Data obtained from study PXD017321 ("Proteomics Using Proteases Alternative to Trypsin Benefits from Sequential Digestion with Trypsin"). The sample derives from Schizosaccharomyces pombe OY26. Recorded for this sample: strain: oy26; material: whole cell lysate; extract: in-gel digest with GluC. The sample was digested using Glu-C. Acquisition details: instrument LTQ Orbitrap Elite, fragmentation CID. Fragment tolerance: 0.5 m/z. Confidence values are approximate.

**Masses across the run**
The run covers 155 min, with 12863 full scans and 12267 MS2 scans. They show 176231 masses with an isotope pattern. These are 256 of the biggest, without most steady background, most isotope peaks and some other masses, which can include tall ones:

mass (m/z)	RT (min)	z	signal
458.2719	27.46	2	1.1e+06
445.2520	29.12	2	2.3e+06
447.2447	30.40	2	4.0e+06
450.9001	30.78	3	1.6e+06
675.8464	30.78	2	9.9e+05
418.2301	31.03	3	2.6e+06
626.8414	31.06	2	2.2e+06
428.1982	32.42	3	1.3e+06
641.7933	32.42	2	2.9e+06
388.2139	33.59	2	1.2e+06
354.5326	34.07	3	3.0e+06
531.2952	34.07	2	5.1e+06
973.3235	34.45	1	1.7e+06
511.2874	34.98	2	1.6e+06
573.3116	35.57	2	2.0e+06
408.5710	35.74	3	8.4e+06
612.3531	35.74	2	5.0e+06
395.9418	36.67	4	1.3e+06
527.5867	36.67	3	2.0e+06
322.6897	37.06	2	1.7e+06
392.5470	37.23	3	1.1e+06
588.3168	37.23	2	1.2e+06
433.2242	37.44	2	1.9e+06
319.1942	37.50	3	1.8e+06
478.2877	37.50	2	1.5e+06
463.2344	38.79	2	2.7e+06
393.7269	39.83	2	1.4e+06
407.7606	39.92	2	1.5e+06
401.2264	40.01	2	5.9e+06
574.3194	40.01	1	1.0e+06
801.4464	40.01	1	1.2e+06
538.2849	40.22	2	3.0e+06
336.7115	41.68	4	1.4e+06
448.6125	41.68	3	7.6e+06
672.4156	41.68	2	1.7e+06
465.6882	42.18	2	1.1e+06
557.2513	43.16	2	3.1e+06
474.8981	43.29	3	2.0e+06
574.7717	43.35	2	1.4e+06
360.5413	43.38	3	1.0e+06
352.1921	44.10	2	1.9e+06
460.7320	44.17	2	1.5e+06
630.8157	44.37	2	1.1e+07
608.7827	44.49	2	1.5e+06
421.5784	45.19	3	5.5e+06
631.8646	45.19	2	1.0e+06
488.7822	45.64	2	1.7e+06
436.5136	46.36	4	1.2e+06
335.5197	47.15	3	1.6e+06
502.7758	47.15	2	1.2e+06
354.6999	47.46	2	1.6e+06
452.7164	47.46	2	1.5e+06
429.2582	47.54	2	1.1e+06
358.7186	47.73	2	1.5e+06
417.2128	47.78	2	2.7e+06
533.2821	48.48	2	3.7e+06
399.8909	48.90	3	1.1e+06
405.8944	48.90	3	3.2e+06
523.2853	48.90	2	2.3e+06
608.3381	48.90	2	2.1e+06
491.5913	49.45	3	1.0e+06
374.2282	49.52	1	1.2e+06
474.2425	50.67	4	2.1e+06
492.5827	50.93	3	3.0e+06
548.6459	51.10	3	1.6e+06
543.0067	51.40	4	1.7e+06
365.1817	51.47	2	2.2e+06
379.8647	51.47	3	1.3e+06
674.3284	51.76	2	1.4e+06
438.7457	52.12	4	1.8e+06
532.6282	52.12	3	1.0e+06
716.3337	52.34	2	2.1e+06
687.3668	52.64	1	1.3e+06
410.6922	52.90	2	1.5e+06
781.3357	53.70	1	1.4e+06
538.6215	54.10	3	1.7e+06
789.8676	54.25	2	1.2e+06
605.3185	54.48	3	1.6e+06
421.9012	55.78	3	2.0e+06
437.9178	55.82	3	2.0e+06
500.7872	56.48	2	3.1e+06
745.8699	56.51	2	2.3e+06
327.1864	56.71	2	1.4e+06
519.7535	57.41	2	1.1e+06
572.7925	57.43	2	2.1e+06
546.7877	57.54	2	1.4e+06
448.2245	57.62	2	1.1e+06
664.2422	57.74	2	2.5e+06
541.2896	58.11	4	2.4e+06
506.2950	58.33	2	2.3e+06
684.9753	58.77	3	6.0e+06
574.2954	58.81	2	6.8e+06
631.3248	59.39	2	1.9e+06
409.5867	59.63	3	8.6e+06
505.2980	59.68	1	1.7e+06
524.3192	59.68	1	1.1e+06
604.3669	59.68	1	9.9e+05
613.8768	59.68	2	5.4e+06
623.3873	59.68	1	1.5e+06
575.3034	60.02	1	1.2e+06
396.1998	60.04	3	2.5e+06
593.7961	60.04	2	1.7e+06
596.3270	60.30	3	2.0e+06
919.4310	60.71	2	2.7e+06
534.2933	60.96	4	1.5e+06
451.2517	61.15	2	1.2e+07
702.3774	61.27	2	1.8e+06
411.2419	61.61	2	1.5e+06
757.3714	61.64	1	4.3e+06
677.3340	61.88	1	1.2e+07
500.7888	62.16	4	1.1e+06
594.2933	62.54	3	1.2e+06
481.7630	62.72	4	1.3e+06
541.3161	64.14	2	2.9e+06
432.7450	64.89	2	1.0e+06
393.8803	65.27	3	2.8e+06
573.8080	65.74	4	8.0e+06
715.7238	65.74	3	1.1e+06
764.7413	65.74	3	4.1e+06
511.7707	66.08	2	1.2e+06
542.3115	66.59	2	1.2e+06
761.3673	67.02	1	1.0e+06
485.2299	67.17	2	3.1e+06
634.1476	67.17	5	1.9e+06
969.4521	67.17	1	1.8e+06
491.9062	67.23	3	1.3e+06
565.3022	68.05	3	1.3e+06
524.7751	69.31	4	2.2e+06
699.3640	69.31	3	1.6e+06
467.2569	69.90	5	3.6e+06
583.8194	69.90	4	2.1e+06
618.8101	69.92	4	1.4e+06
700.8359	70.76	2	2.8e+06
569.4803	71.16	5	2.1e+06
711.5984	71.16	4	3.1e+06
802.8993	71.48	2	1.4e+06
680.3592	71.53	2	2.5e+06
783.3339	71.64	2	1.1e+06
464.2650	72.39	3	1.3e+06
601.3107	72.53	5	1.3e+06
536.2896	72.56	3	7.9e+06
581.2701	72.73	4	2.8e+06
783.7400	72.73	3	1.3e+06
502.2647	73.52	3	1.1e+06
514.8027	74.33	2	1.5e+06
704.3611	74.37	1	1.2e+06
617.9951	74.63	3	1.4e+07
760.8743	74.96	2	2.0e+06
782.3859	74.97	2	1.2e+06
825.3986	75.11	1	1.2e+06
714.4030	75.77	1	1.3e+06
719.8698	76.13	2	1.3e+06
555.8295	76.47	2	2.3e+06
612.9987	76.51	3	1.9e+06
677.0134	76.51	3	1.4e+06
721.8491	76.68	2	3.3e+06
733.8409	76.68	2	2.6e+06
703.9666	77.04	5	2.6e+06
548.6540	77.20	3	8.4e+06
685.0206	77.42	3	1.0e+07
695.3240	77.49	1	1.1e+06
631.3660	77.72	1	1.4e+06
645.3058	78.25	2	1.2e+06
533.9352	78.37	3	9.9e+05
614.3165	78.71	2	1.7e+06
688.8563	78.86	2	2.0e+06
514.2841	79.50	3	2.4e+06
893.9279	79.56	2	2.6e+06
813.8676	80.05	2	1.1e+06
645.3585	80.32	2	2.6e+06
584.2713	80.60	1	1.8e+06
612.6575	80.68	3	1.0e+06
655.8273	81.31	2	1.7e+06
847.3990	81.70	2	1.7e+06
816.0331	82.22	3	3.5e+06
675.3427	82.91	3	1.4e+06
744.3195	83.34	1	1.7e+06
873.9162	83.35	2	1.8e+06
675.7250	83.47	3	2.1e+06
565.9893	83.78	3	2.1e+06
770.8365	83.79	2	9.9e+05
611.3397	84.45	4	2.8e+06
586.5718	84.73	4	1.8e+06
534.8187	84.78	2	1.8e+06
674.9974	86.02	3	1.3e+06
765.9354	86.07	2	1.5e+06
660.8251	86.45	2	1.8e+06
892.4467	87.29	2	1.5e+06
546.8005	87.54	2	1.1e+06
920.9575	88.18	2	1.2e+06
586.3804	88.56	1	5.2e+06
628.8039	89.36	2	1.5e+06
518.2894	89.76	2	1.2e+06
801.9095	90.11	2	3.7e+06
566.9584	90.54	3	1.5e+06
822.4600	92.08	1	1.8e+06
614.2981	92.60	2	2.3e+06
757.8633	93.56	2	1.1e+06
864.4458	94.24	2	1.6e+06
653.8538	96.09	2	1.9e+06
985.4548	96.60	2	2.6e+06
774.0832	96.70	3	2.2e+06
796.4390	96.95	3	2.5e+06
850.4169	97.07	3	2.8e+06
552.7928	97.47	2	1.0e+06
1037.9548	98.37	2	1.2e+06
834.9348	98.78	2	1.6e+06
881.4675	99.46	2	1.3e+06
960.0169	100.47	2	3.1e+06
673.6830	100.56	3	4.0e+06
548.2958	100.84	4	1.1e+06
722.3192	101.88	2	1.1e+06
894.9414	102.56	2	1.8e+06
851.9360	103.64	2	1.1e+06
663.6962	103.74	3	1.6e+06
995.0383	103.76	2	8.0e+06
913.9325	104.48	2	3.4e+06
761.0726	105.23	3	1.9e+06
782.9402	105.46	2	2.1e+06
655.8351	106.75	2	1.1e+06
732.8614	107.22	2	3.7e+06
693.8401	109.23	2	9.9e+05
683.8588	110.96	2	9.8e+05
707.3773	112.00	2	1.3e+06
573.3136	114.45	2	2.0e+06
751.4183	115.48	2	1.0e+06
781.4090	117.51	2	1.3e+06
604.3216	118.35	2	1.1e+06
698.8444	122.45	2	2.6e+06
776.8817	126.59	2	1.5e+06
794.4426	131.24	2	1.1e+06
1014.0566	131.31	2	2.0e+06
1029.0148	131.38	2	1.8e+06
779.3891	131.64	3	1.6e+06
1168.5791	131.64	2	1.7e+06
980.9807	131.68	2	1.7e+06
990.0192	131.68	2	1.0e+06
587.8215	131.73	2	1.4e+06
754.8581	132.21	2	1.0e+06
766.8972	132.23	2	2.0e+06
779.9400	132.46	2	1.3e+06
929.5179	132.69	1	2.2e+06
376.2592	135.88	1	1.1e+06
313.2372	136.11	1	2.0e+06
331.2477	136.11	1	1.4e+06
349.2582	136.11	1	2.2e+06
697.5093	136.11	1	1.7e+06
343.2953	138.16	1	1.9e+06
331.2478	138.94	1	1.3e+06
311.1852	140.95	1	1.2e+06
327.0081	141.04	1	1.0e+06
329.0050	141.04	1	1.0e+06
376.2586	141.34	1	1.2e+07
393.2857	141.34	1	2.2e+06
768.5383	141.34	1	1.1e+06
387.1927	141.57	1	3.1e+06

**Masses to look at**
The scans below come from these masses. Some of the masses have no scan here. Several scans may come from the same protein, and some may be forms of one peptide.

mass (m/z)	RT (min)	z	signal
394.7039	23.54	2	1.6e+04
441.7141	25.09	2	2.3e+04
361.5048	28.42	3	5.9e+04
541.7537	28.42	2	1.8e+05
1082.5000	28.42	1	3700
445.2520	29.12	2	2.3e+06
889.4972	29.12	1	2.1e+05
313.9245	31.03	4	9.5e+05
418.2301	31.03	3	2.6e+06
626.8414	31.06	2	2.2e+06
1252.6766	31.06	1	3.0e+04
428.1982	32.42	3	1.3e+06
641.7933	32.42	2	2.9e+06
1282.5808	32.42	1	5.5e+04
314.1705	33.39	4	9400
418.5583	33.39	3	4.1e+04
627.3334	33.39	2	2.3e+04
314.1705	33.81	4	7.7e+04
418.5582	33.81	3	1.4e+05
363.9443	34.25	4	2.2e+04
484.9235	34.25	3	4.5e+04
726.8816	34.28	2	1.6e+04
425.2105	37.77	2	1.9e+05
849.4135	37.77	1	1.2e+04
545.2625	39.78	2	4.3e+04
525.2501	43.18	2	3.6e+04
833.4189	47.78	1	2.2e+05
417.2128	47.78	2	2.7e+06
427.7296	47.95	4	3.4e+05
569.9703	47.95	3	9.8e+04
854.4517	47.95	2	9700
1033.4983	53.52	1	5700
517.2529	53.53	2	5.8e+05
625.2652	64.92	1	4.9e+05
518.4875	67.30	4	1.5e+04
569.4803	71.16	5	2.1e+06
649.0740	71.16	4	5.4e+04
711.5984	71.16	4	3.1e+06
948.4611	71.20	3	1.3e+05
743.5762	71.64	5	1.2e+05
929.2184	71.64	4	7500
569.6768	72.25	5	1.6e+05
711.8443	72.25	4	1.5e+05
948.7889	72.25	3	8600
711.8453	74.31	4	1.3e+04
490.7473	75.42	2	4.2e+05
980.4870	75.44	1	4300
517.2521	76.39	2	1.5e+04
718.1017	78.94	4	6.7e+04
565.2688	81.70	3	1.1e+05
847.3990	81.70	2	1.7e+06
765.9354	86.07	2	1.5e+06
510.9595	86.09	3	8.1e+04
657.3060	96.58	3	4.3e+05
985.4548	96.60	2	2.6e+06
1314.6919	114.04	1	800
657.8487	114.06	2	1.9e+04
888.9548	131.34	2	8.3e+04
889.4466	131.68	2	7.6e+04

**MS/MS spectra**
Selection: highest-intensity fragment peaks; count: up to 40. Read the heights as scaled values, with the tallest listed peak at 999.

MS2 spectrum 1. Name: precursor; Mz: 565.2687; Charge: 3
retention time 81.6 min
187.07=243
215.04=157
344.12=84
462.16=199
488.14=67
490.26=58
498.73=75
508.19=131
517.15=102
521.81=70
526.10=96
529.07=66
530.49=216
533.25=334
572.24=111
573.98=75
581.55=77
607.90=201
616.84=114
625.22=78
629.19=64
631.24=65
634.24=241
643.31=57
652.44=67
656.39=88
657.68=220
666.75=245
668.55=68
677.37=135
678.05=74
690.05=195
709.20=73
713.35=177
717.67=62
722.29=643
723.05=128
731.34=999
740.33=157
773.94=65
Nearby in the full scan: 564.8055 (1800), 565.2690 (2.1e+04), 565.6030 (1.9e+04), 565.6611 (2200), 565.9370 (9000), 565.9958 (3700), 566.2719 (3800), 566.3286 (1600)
Peptide: TIEWLDSNTTAAKDE, probability 0.99
From: Probable heat shock protein ssa2 (ssa2, O59855)
Fragment assignments: a2 (187.07); b2 (215.04); b3 (344.12); y4 (462.16); y10-H2O^2+ (517.15); b9-H2O^2+ (521.81); y10^2+ (526.10); y5 (533.25); b10-H2O^2+ (572.24); b11-H2O^2+ (607.90); b11^2+ (616.84); b5-H2O (625.22); y6 (634.24); b5 (643.31); b12^2+ (652.44); y12-H2O^2+ (666.75); y13-H2O^2+ (731.34); y13^2+ or b6-H2O (740.33); b14^2+ (773.94)

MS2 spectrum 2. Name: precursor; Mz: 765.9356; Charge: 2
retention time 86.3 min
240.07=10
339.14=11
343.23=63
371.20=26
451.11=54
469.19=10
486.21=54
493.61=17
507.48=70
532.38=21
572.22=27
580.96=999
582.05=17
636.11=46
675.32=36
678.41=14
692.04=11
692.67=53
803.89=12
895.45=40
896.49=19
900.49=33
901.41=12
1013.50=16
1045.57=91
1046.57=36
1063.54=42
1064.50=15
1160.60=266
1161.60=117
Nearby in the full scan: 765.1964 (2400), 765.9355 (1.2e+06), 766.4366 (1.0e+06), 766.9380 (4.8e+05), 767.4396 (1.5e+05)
Peptide: LSGIPPAPRGVPQIE, probability 0.90
From: Probable heat shock protein ssa2 (ssa2, O59855) (or a close relative)
Fragment assignments: b3-H2O (240.07); a4 (343.23); y4-NH3 (469.19); y4 (486.21); y10^2+ (532.38); y11^2+ (580.96); y8 (895.45); y8 isotope (896.49); b11 (1045.57); y10 (1063.54); y10 isotope (1064.50); y11 (1160.60); y11 isotope (1161.60)

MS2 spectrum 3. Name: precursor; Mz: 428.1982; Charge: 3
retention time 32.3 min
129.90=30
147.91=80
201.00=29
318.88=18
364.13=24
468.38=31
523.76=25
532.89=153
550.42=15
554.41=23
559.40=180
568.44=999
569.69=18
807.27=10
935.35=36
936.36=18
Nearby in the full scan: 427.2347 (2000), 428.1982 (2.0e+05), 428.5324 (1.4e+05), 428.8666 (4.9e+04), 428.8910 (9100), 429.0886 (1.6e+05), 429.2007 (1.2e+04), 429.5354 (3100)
Peptide: AEKYKAEDEAE, probability 0.90
From: Probable heat shock protein ssa2 (ssa2, O59855) (or a close relative)
Fragment assignments: y1-H2O (129.90); y1 (147.91); b8^2+ (468.38); b9-H2O^2+ (523.76); b9^2+ or y9-H2O^2+ (532.89); b10-H2O^2+ (559.40); b10^2+ (568.44); b8 (935.35)

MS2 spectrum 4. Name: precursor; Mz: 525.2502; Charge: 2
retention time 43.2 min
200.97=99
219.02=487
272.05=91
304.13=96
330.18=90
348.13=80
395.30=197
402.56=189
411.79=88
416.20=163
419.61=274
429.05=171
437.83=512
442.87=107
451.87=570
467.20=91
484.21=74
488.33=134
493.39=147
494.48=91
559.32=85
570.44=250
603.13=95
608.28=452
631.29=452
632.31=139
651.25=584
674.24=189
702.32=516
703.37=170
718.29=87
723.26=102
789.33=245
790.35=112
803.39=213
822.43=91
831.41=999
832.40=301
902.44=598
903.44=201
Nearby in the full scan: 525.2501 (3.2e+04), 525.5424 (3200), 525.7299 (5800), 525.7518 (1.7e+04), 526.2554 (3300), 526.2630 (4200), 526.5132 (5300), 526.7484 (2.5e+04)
Peptide: IDRM(+15.99)VAEAE, probability 0.99
From: Probable heat shock protein ssa2 (ssa2, O59855)
Fragment assignments: y2 (219.02); y3-H2O (330.18); y3 (348.13); b7^2+ (416.20); b8^2+ (451.87); b5 (631.29); b5 isotope (632.31); b6 (702.32); b6 isotope (703.37); y7-H2O or a7 (803.39); b7 (831.41); b7 isotope (832.40); b8 (902.44); b8 isotope (903.44)

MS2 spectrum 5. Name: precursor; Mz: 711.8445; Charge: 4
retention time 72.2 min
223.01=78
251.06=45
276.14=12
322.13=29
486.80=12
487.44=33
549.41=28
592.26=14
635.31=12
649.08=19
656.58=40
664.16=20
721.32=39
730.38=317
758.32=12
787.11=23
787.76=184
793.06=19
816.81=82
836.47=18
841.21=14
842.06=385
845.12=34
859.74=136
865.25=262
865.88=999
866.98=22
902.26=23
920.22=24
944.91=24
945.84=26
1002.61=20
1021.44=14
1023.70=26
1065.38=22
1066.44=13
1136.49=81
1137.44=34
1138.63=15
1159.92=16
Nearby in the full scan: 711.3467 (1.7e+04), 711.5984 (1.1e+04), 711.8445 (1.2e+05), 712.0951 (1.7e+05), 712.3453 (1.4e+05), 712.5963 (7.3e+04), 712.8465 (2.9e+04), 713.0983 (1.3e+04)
Peptide: SYAYSLRNSLDDPN(+0.98)LKDKVDASDKE, probability 0.85
From: Probable heat shock protein ssa2 (ssa2, O59855) (or a close relative)
Fragment assignments: a2 (223.01); b2 (251.06); b3 (322.13); y13^3+ (487.44); y5 (549.41); y13-H2O^2+ (721.32); y13^2+ (730.38); y14^2+ or y21^3+ (787.76); y22^3+ (842.06); y23-H2O^3+ (859.74); y23^3+ (865.88); y16^2+ (902.26); y17^2+ (945.84)

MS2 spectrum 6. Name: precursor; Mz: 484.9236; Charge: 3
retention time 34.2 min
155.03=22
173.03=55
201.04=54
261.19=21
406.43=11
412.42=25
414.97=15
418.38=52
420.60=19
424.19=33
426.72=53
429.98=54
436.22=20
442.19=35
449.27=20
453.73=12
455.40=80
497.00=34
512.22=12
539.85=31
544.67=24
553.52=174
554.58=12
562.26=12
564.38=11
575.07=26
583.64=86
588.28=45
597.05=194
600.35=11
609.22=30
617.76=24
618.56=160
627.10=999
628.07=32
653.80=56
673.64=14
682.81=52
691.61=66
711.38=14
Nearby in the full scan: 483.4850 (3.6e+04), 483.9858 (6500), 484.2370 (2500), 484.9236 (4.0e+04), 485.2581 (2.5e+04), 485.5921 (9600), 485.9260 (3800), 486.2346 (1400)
Peptide: AESGRIQAKNHLE, probability 0.99
From: Probable heat shock protein ssa2 (ssa2, O59855)
Fragment assignments: b2 (201.04); y2 (261.19); y10^2+ (583.64); b11^2+ (597.05); y11^2+ (627.10); y12^2+ (691.61); y6 (711.38)

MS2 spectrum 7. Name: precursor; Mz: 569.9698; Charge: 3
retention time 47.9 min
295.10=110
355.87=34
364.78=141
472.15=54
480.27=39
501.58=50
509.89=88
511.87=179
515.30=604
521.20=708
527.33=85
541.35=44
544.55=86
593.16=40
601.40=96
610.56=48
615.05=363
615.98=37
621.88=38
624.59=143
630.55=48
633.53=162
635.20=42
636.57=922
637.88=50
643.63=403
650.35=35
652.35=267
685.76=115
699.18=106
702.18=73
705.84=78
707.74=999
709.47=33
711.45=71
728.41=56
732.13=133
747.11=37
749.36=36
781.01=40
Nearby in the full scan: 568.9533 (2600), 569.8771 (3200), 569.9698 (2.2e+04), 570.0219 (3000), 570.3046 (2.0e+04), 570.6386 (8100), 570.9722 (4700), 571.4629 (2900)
Peptide: RARTKDC(+57.02)NLLGKFE, probability 0.99
From: Probable heat shock protein ssa2 (ssa2, O59855) (or a close relative)
Fragment assignments: y2 (295.10); b6^2+ (364.78); y4 (480.27); b13^3+ (521.20); b10^2+ (615.05); b11^2+ (643.63); b12^2+ (707.74); b6-NH3 (711.45); b6 (728.41); b13^2+ (781.01)

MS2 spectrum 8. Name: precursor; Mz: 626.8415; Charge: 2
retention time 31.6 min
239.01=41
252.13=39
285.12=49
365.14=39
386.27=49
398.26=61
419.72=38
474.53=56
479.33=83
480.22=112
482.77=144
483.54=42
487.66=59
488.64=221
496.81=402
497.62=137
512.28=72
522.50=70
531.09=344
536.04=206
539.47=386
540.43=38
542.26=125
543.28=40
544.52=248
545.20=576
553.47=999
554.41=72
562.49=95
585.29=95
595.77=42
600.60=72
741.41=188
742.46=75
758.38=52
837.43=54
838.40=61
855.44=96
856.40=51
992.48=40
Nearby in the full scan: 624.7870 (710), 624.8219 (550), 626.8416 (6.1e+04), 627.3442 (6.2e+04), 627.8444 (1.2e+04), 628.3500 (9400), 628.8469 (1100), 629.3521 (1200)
Peptide: SGRIQAKNHLE, probability 0.99
From: Probable heat shock protein ssa2 (ssa2, O59855)
Fragment assignments: a4 (386.27); y3 (398.26); b9^2+ (496.81); y4 (512.28); b5 (542.26); b5 isotope (543.28); b10^2+ (553.47); a6 (585.29); b7 (741.41); b7 isotope (742.46); b8-H2O (837.43); b8-NH3 (838.40); b8 (855.44); b8 isotope (856.40); b9 (992.48)

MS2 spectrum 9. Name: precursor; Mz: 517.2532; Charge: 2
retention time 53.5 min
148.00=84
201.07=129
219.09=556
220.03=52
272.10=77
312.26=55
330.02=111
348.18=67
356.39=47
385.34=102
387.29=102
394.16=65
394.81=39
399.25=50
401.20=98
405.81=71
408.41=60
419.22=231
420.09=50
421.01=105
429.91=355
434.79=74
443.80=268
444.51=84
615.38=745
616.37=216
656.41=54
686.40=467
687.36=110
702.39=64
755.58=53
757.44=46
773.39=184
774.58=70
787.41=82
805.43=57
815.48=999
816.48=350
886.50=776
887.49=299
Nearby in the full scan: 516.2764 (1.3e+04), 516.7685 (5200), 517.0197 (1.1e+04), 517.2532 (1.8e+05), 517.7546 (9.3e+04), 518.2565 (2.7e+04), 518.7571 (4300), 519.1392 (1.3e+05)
Against scan 4, this peptide measures about 15.99 Da lighter. Shared peaks include scan 4's y2 and y3. Moved by the same mass, divided by the ion's charge: scan 4's b5 to 615.38, b6 to 686.40, b7 to 815.48, b8 to 886.50, b8^2+ to 443.80.
Peptide: IDRMVAEAE, probability 0.99
From: Probable heat shock protein ssa2 (ssa2, O59855)
Fragment assignments: y1 (148.00); a2 or y2-H2O (201.07); y2 (219.09); y3 (348.18); b3 (385.34); y4-H2O (401.20); y4 (419.22); y4 isotope (420.09); b8^2+ (443.80); b5 (615.38); b5 isotope (616.37); b6 (686.40); b6 isotope (687.36); y7-H2O or a7 (787.41); y7 (805.43); b7 (815.48); b7 isotope (816.48); b8 (886.50); b8 isotope (887.49)

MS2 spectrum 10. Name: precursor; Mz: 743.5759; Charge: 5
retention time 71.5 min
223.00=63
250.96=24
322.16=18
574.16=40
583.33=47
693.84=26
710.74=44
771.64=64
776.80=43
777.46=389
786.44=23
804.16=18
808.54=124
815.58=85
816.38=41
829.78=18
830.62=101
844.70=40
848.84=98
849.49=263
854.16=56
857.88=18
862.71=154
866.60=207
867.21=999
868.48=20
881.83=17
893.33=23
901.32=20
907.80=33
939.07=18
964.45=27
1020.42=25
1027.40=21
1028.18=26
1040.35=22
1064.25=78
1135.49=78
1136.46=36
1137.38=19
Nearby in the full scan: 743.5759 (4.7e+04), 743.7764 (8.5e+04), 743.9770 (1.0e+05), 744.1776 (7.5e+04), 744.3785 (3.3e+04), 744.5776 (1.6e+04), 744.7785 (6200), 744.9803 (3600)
Compared with scan 5, the neutral mass is about 869.49 Da heavier. Recurring here: that scan's b2 and b3. Shifted by that mass, divided by the ion's charge: that scan's y13^3+ to 777.46 (y21^3+ here).
Peptide: SYAYSLRNSLDDPNLKDKVDASDKETVDKAVKE, probability 0.90
From: Probable heat shock protein ssa2 (ssa2, O59855)
Fragment assignments: a2 (223.00); b2 (250.96); b3 (322.16); y21^3+ (777.46); y15-H2O^2+ (808.54); y22^3+ (815.58)

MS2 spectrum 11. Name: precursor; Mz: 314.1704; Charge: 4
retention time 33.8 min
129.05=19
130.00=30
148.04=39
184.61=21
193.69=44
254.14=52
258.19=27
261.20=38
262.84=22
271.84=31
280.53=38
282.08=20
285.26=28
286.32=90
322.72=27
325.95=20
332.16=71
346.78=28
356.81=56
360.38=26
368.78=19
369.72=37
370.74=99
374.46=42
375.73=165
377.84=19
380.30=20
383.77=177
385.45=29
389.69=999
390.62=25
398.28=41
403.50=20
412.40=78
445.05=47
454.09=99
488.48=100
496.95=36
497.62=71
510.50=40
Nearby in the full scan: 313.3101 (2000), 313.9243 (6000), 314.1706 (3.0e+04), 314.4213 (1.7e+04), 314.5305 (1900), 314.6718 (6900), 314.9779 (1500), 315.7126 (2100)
Peptide: SGRIQAKN(+0.98)HLE, probability 0.90
From: Probable heat shock protein ssa2 (ssa2, O59855)
Fragment assignments: y1 (148.04); y2 (261.20); b8^3+ (286.32); y6^2+ (356.81); y9^3+ (370.74); y10-H2O^3+ (383.77); y10^3+ (389.69); y3 (398.28); b9-H2O^2+ (488.48)

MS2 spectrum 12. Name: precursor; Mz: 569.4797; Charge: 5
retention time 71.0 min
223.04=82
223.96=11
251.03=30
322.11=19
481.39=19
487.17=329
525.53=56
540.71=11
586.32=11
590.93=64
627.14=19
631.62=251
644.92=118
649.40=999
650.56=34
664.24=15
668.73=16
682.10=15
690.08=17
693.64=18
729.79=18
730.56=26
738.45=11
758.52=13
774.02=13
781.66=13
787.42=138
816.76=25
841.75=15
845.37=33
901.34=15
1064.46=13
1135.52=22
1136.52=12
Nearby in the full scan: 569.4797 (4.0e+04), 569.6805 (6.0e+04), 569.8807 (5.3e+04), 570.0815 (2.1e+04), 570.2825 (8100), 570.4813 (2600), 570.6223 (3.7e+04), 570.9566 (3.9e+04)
Compared with scan 10, this peptide measures about 870.48 Da lighter. The peaks in common include scan 10's b2. Shifted by that mass, divided by the ion's charge: scan 10's y21^3+ to 487.17 (y13^3+ here), y22^3+ to 525.53 (y14^3+ here).
Peptide: SYAYSLRNSLDDPNLKDKVDASDKE, probability 0.90
From: Probable heat shock protein ssa2 (ssa2, O59855) (or a close relative)
Fragment assignments: a2 (223.04); b2 (251.03); y13^3+ (487.17); y14^3+ (525.53); y14^2+ or y21^3+ (787.42); y15^2+ (845.37)

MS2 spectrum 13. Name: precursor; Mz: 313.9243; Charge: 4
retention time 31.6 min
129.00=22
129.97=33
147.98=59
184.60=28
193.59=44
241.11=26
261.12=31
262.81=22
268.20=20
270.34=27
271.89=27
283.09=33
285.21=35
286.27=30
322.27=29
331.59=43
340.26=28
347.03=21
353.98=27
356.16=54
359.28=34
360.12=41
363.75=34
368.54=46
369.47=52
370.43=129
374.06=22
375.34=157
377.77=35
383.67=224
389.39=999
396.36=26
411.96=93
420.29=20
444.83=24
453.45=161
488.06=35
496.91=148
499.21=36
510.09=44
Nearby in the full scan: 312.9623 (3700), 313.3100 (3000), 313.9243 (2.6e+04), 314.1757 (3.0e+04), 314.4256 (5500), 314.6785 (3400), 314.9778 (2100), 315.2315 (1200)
Compared with scan 11, the neutral mass is about 0.98 Da lighter. The peaks in common include scan 11's y1, y2, y9^3+ and y10^3+.
Peptide: SGRIQAKNHLE, probability 0.99
From: Probable heat shock protein ssa2 (ssa2, O59855)
Fragment assignments: y1 (147.98); y2 (261.12); y9^3+ (370.43); y10^3+ (389.39); b9^2+ (496.91)

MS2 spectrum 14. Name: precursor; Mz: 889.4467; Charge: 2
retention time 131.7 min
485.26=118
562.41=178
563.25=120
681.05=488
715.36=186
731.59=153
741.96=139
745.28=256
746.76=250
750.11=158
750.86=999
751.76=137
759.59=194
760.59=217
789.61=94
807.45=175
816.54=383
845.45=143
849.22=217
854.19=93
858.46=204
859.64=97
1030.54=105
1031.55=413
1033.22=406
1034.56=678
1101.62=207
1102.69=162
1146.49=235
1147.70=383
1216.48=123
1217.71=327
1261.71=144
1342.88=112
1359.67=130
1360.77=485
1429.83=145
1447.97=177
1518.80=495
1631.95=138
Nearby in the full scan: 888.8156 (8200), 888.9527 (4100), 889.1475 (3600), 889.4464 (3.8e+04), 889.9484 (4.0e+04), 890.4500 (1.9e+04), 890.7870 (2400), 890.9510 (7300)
Peptide: VTFDVDAN(+0.98)GILNVSALE, probability 0.85
From: Probable heat shock protein ssa2 (ssa2, O59855) (or a close relative)
Fragment assignments: b5 (562.41); y7 (745.28); b8-H2O (845.45); y8 (858.46); y8 isotope (859.64); y10 (1030.54); b10 (1033.22); y11 (1101.62); y11 isotope (1102.69); b11 (1146.49); y12 (1216.48); b13 (1359.67)

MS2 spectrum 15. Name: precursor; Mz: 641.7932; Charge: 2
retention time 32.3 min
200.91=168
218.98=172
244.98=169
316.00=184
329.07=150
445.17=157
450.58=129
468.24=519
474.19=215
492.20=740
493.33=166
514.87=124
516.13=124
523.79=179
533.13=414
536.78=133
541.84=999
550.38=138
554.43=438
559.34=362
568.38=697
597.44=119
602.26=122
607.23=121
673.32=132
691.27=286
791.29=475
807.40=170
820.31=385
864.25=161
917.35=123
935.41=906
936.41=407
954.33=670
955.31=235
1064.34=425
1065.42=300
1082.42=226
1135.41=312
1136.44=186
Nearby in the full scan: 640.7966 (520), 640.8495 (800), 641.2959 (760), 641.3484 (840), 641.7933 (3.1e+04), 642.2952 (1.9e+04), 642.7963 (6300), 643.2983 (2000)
The same neutral mass as scan 3, at another charge and at about the same time. Shared peaks include scan 3's b8, b8^2+ and b10^2+.
Peptide: AEKYKAEDEAE, probability 0.99
From: Probable heat shock protein ssa2 (ssa2, O59855) (or a close relative)
Fragment assignments: b2 (200.91); y2 (218.98); b3 (329.07); y4-H2O (445.17); b8^2+ (468.24); b4-H2O (474.19); b4 (492.20); b4 isotope (493.33); y9^2+ (541.84); b10^2+ (568.38); b5-H2O (602.26); b6-H2O (673.32); b6 (691.27); y7 (791.29); b7 (820.31); b8-H2O (917.35); b8 (935.41); b8 isotope (936.41); y8 (954.33); y8 isotope (955.31); b9 (1064.34); b9 isotope (1065.42); y9 (1082.42); b10 (1135.41); b10 isotope (1136.44)

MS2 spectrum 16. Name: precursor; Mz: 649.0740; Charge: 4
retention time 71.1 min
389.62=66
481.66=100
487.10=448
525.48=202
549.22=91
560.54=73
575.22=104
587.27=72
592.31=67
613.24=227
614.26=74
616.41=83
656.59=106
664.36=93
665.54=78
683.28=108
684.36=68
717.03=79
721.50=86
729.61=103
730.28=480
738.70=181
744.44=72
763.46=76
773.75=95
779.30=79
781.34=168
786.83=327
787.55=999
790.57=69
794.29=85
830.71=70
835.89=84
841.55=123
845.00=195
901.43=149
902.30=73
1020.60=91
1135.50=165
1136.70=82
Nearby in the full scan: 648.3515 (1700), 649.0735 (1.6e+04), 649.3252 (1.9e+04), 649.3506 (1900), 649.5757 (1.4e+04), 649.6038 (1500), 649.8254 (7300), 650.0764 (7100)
Against scan 12, this peptide measures about 250.10 Da lighter. The two peak together, so the shorter may have broken off the longer in the ion source. Recurring here: scan 12's y13^3+, y14^3+ and y15^2+.
Peptide: AYSLRNSLDDPNLKDKVDASDKE, probability 0.99
From: Probable heat shock protein ssa2 (ssa2, O59855) (or a close relative)
Fragment assignments: y13^3+ (487.10); y14^3+ (525.48); y5 (549.22); y6 (664.36); y13^2+ or b13^2+ (730.28); y7 (763.46); b21^3+ (773.75); y14^2+ (787.55); b14^2+ (794.29); y22^3+ (841.55); y15^2+ (845.00); y16^2+ (901.43); b9 (1020.60); b10 (1135.50)

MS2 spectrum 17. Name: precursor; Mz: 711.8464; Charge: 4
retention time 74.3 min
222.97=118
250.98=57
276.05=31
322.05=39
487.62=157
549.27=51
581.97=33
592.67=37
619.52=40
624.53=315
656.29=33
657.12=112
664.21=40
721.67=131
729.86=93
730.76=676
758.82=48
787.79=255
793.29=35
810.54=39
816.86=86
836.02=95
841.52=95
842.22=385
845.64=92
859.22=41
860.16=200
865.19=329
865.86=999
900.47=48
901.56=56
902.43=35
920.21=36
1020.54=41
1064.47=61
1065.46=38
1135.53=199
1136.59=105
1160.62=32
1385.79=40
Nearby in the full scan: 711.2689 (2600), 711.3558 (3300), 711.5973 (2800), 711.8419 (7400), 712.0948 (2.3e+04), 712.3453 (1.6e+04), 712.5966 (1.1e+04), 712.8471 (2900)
The same precursor as scan 5, but 2 min later. Shared peaks include that scan's b2, b3, y5, y13^2+, y13^3+, y22^3+ and y23^3+.
Peptide: SYAYSLRNSLDDPN(+0.98)LKDKVDASDKE, probability 0.60 or SYAYSLRNSLDDPNLKDKVDASDKE as its M+1 isotope, probability 0.30
From: Probable heat shock protein ssa2 (ssa2, O59855) (or a close relative)
Fragment assignments, taking the likeliest candidate: a2 (222.97); b2 (250.98); y2 (276.05); b3 (322.05); y13^3+ (487.62); y5 (549.27); y11^2+ (624.53); y6 (664.21); y13^2+ (730.76); y14^2+ or y21^3+ (787.79); b7 (841.52); y22^3+ (842.22); y15^2+ (845.64); y23^3+ (865.86); b12 (1385.79)

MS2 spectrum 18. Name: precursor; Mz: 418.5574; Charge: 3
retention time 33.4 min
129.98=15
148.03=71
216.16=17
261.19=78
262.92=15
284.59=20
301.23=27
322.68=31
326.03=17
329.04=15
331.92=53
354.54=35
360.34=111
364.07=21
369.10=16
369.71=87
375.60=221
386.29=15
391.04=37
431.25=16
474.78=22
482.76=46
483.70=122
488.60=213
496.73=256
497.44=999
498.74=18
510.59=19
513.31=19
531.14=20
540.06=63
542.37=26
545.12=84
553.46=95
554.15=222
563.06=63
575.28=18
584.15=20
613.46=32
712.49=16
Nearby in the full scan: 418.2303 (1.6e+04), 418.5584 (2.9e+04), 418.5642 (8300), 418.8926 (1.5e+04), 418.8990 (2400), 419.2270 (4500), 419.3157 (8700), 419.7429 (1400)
Peptide: SGRIQAKN(+0.98)HLE, probability 0.95
From: Probable heat shock protein ssa2 (ssa2, O59855)
Fragment assignments: y1 (148.03); y2 (261.19); b3 (301.23); b10^3+ (369.71); b9-H2O^2+ (488.60); b9^2+ (497.44); b5 (542.37); b10-H2O^2+ (545.12); b10^2+ (554.15); b6 (613.46)

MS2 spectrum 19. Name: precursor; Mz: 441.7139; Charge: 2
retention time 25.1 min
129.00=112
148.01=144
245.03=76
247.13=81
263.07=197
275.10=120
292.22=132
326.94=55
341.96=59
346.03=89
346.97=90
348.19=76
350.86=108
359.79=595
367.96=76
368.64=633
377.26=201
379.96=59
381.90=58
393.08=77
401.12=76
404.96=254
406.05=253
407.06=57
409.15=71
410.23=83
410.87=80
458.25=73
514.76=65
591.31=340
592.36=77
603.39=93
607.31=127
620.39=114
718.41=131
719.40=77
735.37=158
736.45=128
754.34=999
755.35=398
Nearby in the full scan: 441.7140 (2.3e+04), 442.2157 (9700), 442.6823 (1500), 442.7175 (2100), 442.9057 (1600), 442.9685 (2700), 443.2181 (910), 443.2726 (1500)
Peptide: KYKAEDE, probability 0.75
From: Probable heat shock protein ssa2 (ssa2, O59855) (or a close relative), if the peptide is right
Fragment assignments: y1 (148.01); y2-H2O (245.03); y2 (263.07); b2-NH3 (275.10); b2 (292.22); y6-H2O^2+ or b6^2+ (368.64); y5 (591.31); b5-NH3 (603.39); b5 (620.39); b6-NH3 (718.41); b6-NH3 isotope (719.40); b6 (735.37); y6 (754.34); y6 isotope (755.35)

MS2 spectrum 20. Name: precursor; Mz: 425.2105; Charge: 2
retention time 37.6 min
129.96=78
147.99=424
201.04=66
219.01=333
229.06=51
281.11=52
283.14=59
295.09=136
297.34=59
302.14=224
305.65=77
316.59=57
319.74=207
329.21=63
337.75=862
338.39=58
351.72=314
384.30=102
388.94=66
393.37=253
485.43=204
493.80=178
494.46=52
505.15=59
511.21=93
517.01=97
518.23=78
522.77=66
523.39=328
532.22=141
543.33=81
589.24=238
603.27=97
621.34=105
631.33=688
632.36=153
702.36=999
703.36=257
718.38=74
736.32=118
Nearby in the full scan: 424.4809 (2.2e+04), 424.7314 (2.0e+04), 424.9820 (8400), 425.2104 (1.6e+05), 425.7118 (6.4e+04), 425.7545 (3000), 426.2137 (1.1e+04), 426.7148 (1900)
Compared with scan 4, this peptide measures about 200.08 Da lighter. The peaks in common include that scan's b5, b6 and y2. Shifted by that mass, divided by the ion's charge: that scan's b8^2+ to 351.72 (b6^2+ here), y3 to 147.99 (y1 here).
Peptide: IDRM(+15.99)VAE, probability 0.98
From: Probable heat shock protein ssa2 (ssa2, O59855)
Fragment assignments: y1-H2O (129.96); y1 (147.99); y2 (219.01); b2 (229.06); y5-H2O^2+ (302.14); b6^2+ (351.72); b4 (532.22); y5-H2O or a5 (603.27); y5 (621.34); b5 (631.33); b5 isotope (632.36); b6 (702.36); b6 isotope (703.36); y6-H2O (718.38); y6 (736.32)

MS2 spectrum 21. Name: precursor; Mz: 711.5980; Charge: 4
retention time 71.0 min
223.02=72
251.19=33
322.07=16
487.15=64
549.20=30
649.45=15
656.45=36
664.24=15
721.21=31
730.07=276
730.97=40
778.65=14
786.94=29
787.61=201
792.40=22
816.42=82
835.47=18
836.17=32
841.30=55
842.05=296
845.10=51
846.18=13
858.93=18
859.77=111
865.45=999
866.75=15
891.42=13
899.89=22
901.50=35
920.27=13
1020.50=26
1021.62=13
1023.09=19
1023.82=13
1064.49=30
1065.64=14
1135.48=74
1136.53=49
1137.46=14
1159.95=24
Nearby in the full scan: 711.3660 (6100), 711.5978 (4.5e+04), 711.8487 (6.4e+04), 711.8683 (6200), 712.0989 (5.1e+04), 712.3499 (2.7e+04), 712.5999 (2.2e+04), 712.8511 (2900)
Same neutral mass as scan 12, at another charge and at about the same time. Recurring here: scan 12's b2, y13^3+ and y15^2+.
Peptide: SYAYSLRNSLDDPNLKDKVDASDKE, probability 0.99
From: Probable heat shock protein ssa2 (ssa2, O59855) (or a close relative)
Fragment assignments: a2 (223.02); b2 (251.19); y13^3+ (487.15); y5 (549.20); y13^2+ (730.07); y14^2+ (787.61); b7 (841.30); y15^2+ (845.10); y23^3+ (865.45); y16^2+ (901.50)

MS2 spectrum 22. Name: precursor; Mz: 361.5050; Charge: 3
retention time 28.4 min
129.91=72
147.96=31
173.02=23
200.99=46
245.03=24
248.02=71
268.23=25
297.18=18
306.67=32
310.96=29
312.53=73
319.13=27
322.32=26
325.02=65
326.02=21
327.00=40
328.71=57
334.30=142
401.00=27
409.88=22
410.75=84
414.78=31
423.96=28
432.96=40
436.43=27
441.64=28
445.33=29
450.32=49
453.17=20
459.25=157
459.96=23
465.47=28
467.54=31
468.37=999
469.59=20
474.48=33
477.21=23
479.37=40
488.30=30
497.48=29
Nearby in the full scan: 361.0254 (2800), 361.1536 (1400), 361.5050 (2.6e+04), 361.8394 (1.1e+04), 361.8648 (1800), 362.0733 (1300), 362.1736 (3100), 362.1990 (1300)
Peptide: AEKYKAEDE, probability 0.98
From: Probable heat shock protein ssa2 (ssa2, O59855) (or a close relative)
Fragment assignments: y1 (147.96); b2 (200.99); b7^2+ (410.75); b8-H2O^2+ (459.25); b8^2+ (468.37)

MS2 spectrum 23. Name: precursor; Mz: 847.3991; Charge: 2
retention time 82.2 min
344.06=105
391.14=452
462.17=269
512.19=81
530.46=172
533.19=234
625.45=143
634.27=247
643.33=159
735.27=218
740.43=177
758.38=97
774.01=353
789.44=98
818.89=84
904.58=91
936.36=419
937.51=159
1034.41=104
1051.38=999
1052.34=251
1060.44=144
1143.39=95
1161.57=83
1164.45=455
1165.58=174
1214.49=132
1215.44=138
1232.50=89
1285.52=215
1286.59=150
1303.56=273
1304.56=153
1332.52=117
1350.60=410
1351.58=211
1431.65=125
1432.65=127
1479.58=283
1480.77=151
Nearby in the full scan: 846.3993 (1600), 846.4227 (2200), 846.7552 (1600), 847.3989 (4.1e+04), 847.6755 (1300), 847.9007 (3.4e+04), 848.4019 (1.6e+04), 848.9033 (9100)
Same neutral mass as scan 1, at another charge. Recurring here: that scan's b3, b5, b14^2+, y4, y5 and y6.
Peptide: TIEWLDSNTTAAKDE, probability 0.99
From: Probable heat shock protein ssa2 (ssa2, O59855)
Fragment assignments: b3 (344.06); y3 (391.14); y4 (462.17); b4-H2O (512.19); y5 (533.19); y6 (634.27); b5 (643.33); y7 (735.27); y13^2+ or b6-H2O (740.43); b6 (758.38); b14^2+ (774.01); y9 (936.36); y9 isotope (937.51); y10-NH3 (1034.41); y10 (1051.38); y10 isotope (1052.34); b9 (1060.44); b10-H2O (1143.39); b10 (1161.57); y11 (1164.45); y11 isotope (1165.58); b11-H2O (1214.49); b11-NH3 (1215.44); b11 (1232.50); b12-H2O (1285.52); b12 (1303.56); b12 isotope (1304.56); y12-H2O (1332.52); y12 (1350.60); y12 isotope (1351.58); b13 (1431.65); b13 isotope (1432.65); y13 (1479.58); y13 isotope (1480.77)

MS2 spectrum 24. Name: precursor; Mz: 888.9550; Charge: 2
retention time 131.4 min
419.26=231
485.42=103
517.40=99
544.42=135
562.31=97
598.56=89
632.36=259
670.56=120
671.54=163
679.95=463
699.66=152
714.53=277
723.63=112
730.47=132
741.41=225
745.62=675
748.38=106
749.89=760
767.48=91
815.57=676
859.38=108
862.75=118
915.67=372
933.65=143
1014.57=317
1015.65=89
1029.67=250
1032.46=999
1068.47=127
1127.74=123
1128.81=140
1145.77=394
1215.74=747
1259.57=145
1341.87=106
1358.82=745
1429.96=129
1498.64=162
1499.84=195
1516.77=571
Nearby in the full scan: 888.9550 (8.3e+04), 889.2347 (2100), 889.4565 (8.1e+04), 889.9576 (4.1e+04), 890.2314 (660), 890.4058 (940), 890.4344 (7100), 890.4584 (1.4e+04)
Peptide: VTFDVDANGILNVSALE, probability 0.99
From: Probable heat shock protein ssa2 (ssa2, O59855) (or a close relative)
Fragment assignments: y4 (419.26); b5-H2O (544.42); b5 (562.31); y6 (632.36); b7-H2O (730.47); y7 (745.62); b7 (748.38); y9 (915.67); b10-H2O (1014.57); y10 (1029.67); b10 (1032.46); b11-H2O (1127.74); b11 (1145.77); y12 (1215.74); b12 (1259.57); b13-NH3 (1341.87); b13 (1358.82); y14 (1429.96); b15-NH3 (1499.84); b15 (1516.77)

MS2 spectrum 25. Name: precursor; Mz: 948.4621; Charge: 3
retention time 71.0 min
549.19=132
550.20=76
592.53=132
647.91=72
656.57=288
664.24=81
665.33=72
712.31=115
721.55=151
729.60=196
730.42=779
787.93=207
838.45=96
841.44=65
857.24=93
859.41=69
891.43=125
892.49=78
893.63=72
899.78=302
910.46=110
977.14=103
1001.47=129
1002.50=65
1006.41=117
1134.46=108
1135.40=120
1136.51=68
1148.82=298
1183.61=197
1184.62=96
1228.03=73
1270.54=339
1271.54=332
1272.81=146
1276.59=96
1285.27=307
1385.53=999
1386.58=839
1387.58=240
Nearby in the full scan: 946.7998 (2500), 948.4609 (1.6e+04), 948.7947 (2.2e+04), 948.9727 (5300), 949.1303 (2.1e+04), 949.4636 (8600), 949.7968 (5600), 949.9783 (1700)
Relative to scan 16, this peptide measures about 250.10 Da heavier. Shared peaks include that scan's y5 and y6. Shifted by that mass: that scan's b9 to 1270.54 (b11 here), b10 to 1385.53 (b12 here).
Peptide: SYAYSLRNSLDDPNLKDKVDASDKE, probability 0.90
From: Probable heat shock protein ssa2 (ssa2, O59855) (or a close relative)
Fragment assignments: y5 (549.19); y6 (664.24); b7 (841.44); y8 (891.43); b24^3+ (899.78); b16-H2O^2+ (910.46); b17^2+ (977.14); y9 (1006.41); y10 (1134.46); b21^2+ (1183.61); b11 (1270.54); b11 isotope (1271.54); b12 (1385.53); b12 isotope (1386.58)

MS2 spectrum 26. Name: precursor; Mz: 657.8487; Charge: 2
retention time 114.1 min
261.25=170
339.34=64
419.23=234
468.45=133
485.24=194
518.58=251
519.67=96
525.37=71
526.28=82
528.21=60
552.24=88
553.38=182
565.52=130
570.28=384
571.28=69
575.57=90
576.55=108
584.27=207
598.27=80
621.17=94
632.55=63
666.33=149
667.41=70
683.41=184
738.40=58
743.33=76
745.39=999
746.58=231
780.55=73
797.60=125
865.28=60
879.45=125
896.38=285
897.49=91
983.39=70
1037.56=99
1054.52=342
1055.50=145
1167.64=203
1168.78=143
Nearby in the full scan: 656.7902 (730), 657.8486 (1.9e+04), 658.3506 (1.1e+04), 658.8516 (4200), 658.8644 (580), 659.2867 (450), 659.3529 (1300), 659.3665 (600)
Against scan 24, the neutral mass is about 462.21 Da lighter. The peaks in common include that scan's y4 and y7. Shifted by that mass: scan 24's b10 to 570.28 (b6 here), b11 to 683.41 (b7 here), b13 to 896.38 (b9 here), b15 to 1054.52 (b11 here).
Peptide: VDANGILNVSALE, probability 0.99
From: Probable heat shock protein ssa2 (ssa2, O59855) (or a close relative)
Fragment assignments: y2 (261.25); y4 (419.23); b6-H2O (552.24); b6 (570.28); b6 isotope (571.28); b7-NH3 (666.33); b7-NH3 isotope (667.41); b7 (683.41); y7 (745.39); y7 isotope (746.58); b8-NH3 (780.55); b9-NH3 (879.45); b9 (896.38); b10 (983.39); b11-NH3 (1037.56); b11 (1054.52); b11 isotope (1055.50); b12 (1167.64); b12 isotope (1168.78)

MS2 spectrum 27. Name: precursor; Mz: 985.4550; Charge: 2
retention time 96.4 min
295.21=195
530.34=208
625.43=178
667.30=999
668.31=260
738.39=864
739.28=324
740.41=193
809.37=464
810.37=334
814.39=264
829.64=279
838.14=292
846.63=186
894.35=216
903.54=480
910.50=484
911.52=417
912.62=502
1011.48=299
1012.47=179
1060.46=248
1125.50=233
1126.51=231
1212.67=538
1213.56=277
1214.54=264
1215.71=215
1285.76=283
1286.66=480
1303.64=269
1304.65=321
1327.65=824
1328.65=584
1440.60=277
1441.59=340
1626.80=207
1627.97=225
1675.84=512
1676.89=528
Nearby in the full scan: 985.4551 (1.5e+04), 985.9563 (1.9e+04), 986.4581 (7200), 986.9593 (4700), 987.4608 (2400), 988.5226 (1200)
Against scan 1, the neutral mass is about 276.11 Da heavier. Shifted by that mass: scan 1's y4 to 738.39 (y6 here), y5 to 809.37 (y7 here), y6 to 910.50 (y8 here).
Peptide: TIEWLDSNTTAAKDEFE, probability 0.99
From: Probable heat shock protein ssa2 (ssa2, O59855)
Fragment assignments: y2 (295.21); b4 (530.34); b5-H2O (625.43); y5 (667.30); y5 isotope (668.31); y6 (738.39); y6 isotope (739.28); y7 (809.37); y8 (910.50); y9 (1011.48); y9 isotope (1012.47); b9 (1060.46); y10 (1125.50); y11 (1212.67); y11 isotope (1213.56); b12-H2O (1285.76); b12-NH3 (1286.66); b12 (1303.64); y12 (1327.65); y12 isotope (1328.65); y13 (1440.60); y14 (1626.80); y14 isotope (1627.97); b15 (1675.84); b15 isotope (1676.89)

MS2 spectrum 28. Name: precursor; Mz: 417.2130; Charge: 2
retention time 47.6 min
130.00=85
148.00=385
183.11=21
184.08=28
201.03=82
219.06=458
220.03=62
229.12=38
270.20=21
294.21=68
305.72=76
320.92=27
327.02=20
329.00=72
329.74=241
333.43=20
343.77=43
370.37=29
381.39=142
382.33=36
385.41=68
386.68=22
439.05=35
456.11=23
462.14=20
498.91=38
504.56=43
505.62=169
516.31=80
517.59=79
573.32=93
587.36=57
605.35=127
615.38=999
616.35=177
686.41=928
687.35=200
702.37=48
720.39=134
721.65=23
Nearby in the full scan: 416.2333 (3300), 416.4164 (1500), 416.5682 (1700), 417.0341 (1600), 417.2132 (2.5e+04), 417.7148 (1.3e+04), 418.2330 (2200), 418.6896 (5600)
Relative to scan 20, the neutral mass is about 16.00 Da lighter. Shared peaks include that scan's b2, y1 and y2. Shifted by that mass: that scan's b4 to 516.31, b5 to 615.38, b6 to 686.41, y5 to 605.35, y6 to 720.39.
Peptide: IDRMVAE, probability 0.98
From: Probable heat shock protein ssa2 (ssa2, O59855)
Fragment assignments: y1 (148.00); y2-H2O or a2 (201.03); y2 (219.06); b2 (229.12); b3 (385.41); b4 (516.31); y5 (605.35); b5 (615.38); b5 isotope (616.35); b6 (686.41); b6 isotope (687.35); y6-H2O (702.37); y6 (720.39)

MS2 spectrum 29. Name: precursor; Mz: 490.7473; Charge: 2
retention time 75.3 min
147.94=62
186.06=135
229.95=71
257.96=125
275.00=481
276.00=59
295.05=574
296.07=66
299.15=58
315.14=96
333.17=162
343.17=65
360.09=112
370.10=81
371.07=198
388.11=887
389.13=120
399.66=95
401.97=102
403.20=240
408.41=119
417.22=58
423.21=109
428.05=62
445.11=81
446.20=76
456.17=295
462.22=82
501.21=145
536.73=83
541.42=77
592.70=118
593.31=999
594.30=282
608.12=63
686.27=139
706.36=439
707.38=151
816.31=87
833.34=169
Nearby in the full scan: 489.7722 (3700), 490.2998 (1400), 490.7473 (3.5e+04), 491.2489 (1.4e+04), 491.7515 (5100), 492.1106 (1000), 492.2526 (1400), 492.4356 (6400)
Peptide: C(+57.02)NLLGKFE, probability 0.99
From: Probable heat shock protein ssa2 (ssa2, O59855) (or a close relative)
Fragment assignments: y1 (147.94); b2-NH3 (257.96); b2 (275.00); y2 (295.05); a3 (360.09); b3-H2O (370.10); b3-NH3 (371.07); b3 (388.11); b3 isotope (389.13); b7^2+ (417.22); y3 (423.21); y4-H2O (462.22); b4 (501.21); y5 (593.31); y5 isotope (594.30); b6 (686.27); y6 (706.36); y6 isotope (707.38); b7-NH3 (816.31); b7 (833.34)

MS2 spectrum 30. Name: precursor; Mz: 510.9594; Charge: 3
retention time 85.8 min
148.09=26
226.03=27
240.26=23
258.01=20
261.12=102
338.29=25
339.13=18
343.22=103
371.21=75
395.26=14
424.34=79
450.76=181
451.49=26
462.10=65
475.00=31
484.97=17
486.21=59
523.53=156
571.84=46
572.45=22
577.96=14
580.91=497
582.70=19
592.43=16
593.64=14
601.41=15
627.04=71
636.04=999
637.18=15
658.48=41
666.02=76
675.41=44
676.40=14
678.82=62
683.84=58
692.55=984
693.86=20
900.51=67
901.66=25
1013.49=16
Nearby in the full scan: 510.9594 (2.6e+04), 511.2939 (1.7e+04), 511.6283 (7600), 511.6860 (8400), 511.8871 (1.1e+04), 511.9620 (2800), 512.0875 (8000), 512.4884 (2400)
Peptide: LSGIPPAPRGVPQIE, probability 0.99
From: Probable heat shock protein ssa2 (ssa2, O59855) (or a close relative)
Fragment assignments: y1 (148.09); b3 (258.01); y2 (261.12); a4 (343.22); y4 (486.21); b11^2+ (523.53); y11^2+ (580.91); b13^2+ (636.04); y13^2+ (666.02); b14^2+ (692.55)

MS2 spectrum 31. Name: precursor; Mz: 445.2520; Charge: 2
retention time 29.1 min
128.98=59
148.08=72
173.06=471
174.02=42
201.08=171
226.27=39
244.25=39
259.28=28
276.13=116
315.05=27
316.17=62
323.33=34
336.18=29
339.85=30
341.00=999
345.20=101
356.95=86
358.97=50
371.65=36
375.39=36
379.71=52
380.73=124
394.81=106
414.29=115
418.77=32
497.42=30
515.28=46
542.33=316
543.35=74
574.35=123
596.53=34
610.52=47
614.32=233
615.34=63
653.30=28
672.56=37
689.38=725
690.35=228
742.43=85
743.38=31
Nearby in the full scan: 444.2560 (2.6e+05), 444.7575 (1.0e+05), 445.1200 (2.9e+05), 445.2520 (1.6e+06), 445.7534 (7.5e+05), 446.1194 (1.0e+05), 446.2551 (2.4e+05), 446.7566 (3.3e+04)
Peptide: TVDKAVKE, probability 0.99
From: Probable heat shock protein ssa2 (ssa2, O59855)
Fragment assignments: y1 (148.08); a2 (173.06); b2 (201.08); y2 (276.13); b3 (316.17); y6^2+ (345.20); y7^2+ (394.81); b5 (515.28); y5 (574.35); b6 (614.32); b6 isotope (615.34); y6 (689.38); y6 isotope (690.35); b7 (742.43); b7 isotope (743.38)

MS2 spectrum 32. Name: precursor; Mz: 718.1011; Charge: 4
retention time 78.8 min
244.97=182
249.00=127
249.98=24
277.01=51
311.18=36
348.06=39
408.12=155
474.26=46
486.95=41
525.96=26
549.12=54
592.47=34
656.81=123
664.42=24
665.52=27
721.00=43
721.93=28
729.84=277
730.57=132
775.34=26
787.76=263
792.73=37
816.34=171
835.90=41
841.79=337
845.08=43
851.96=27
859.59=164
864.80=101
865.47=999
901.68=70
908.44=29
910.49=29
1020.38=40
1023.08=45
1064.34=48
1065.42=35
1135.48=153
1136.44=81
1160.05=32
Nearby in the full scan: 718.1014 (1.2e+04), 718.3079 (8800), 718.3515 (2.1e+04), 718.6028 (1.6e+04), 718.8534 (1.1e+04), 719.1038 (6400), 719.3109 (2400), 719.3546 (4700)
Peptide: (+26.02)-SYAYSLRNSLDDPNLKDKVDASDKE, probability 0.35
From: Probable heat shock protein ssa2 (ssa2, O59855) (or a close relative), if the peptide is right
Fragment assignments: a2 (249.00); b2 (277.01); b3 (348.06); y5 (549.12); y6 (664.42); y13^2+ (729.84); y14^2+ (787.76); y22^3+ (841.79); y15^2+ (845.08); y23^3+ or b23^3+ (865.47); y16^2+ (901.68)

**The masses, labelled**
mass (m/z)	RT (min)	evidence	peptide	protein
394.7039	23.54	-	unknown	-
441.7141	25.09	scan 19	KYKAEDE (uncertain)	ssa2 (or a close relative), if the peptide is right
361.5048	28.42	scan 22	AEKYKAEDE	ssa2 (or a close relative)
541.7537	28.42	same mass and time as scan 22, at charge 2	AEKYKAEDE	ssa2 (or a close relative)
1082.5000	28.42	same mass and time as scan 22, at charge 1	AEKYKAEDE	ssa2 (or a close relative)
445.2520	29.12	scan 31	TVDKAVKE	ssa2
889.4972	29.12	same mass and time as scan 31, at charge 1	TVDKAVKE	ssa2
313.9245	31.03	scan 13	SGRIQAKNHLE	ssa2
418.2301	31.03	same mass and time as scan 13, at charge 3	SGRIQAKNHLE	ssa2
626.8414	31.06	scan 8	SGRIQAKNHLE	ssa2
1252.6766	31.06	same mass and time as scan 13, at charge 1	SGRIQAKNHLE	ssa2
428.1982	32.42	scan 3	AEKYKAEDEAE	ssa2 (or a close relative)
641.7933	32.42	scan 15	AEKYKAEDEAE	ssa2 (or a close relative)
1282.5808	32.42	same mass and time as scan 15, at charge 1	AEKYKAEDEAE	ssa2 (or a close relative)
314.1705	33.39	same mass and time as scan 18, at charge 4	SGRIQAKN(+0.98)HLE	ssa2
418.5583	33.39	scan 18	SGRIQAKN(+0.98)HLE	ssa2
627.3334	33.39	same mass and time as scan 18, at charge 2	SGRIQAKN(+0.98)HLE	ssa2
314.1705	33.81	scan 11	SGRIQAKN(+0.98)HLE	ssa2
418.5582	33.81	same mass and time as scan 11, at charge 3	SGRIQAKN(+0.98)HLE	ssa2
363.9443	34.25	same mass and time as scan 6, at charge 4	AESGRIQAKNHLE	ssa2
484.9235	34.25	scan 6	AESGRIQAKNHLE	ssa2
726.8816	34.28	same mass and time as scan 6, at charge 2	AESGRIQAKNHLE	ssa2
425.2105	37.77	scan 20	IDRM(+15.99)VAE	ssa2
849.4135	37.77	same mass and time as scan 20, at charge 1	IDRM(+15.99)VAE	ssa2
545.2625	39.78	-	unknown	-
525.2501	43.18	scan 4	IDRM(+15.99)VAEAE	ssa2
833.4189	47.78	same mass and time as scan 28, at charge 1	IDRMVAE	ssa2
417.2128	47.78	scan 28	IDRMVAE	ssa2
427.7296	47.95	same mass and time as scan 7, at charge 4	RARTKDC(+57.02)NLLGKFE	ssa2 (or a close relative)
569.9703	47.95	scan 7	RARTKDC(+57.02)NLLGKFE	ssa2 (or a close relative)
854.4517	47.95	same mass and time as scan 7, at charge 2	RARTKDC(+57.02)NLLGKFE	ssa2 (or a close relative)
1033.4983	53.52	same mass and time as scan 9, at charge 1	IDRMVAEAE	ssa2
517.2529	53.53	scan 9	IDRMVAEAE	ssa2
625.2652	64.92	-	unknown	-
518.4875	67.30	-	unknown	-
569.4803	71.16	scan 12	SYAYSLRNSLDDPNLKDKVDASDKE	ssa2 (or a close relative)
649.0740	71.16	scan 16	AYSLRNSLDDPNLKDKVDASDKE	ssa2 (or a close relative)
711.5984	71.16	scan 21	SYAYSLRNSLDDPNLKDKVDASDKE	ssa2 (or a close relative)
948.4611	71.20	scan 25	SYAYSLRNSLDDPNLKDKVDASDKE	ssa2 (or a close relative)
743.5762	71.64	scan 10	SYAYSLRNSLDDPNLKDKVDASDKETVDKAVKE	ssa2
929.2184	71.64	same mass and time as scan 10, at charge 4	SYAYSLRNSLDDPNLKDKVDASDKETVDKAVKE	ssa2
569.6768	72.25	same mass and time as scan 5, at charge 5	SYAYSLRNSLDDPN(+0.98)LKDKVDASDKE	ssa2 (or a close relative)
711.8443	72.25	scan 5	SYAYSLRNSLDDPN(+0.98)LKDKVDASDKE	ssa2 (or a close relative)
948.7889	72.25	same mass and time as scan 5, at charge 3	SYAYSLRNSLDDPN(+0.98)LKDKVDASDKE	ssa2 (or a close relative)
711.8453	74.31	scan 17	SYAYSLRNSLDDPN(+0.98)LKDKVDASDKE (uncertain)	ssa2 (or a close relative)
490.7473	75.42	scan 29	C(+57.02)NLLGKFE	ssa2 (or a close relative)
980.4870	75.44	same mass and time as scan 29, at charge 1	C(+57.02)NLLGKFE	ssa2 (or a close relative)
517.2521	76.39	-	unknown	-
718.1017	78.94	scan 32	(+26.02)-SYAYSLRNSLDDPNLKDKVDASDKE (only a guess)	ssa2 (or a close relative), if the peptide is right
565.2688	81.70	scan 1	TIEWLDSNTTAAKDE	ssa2
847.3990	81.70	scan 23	TIEWLDSNTTAAKDE	ssa2
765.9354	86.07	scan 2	LSGIPPAPRGVPQIE	ssa2 (or a close relative)
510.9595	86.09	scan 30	LSGIPPAPRGVPQIE	ssa2 (or a close relative)
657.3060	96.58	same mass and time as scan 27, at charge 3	TIEWLDSNTTAAKDEFE	ssa2
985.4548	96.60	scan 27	TIEWLDSNTTAAKDEFE	ssa2
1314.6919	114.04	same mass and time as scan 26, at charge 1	VDANGILNVSALE	ssa2 (or a close relative)
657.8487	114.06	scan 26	VDANGILNVSALE	ssa2 (or a close relative)
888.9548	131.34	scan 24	VTFDVDANGILNVSALE	ssa2 (or a close relative)
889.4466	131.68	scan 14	VTFDVDAN(+0.98)GILNVSALE	ssa2 (or a close relative)

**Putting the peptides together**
- Scans 1, 2, 3, 4, 5, 6, 7, 8, 9, 10, 11, 12, 13, 14, 15, 16, 17, 18, 20, 21, 22, 23, 24, 25, 26, 27, 28, 29, 30 and 31: 17 peptides of Probable heat shock protein ssa2 (ssa2, O59855). These scans cover residues 445-490 and 513-591 of its 647 residues. 9 of the peptides could also come from a close relative. Scans 19 and 32 may belong here too.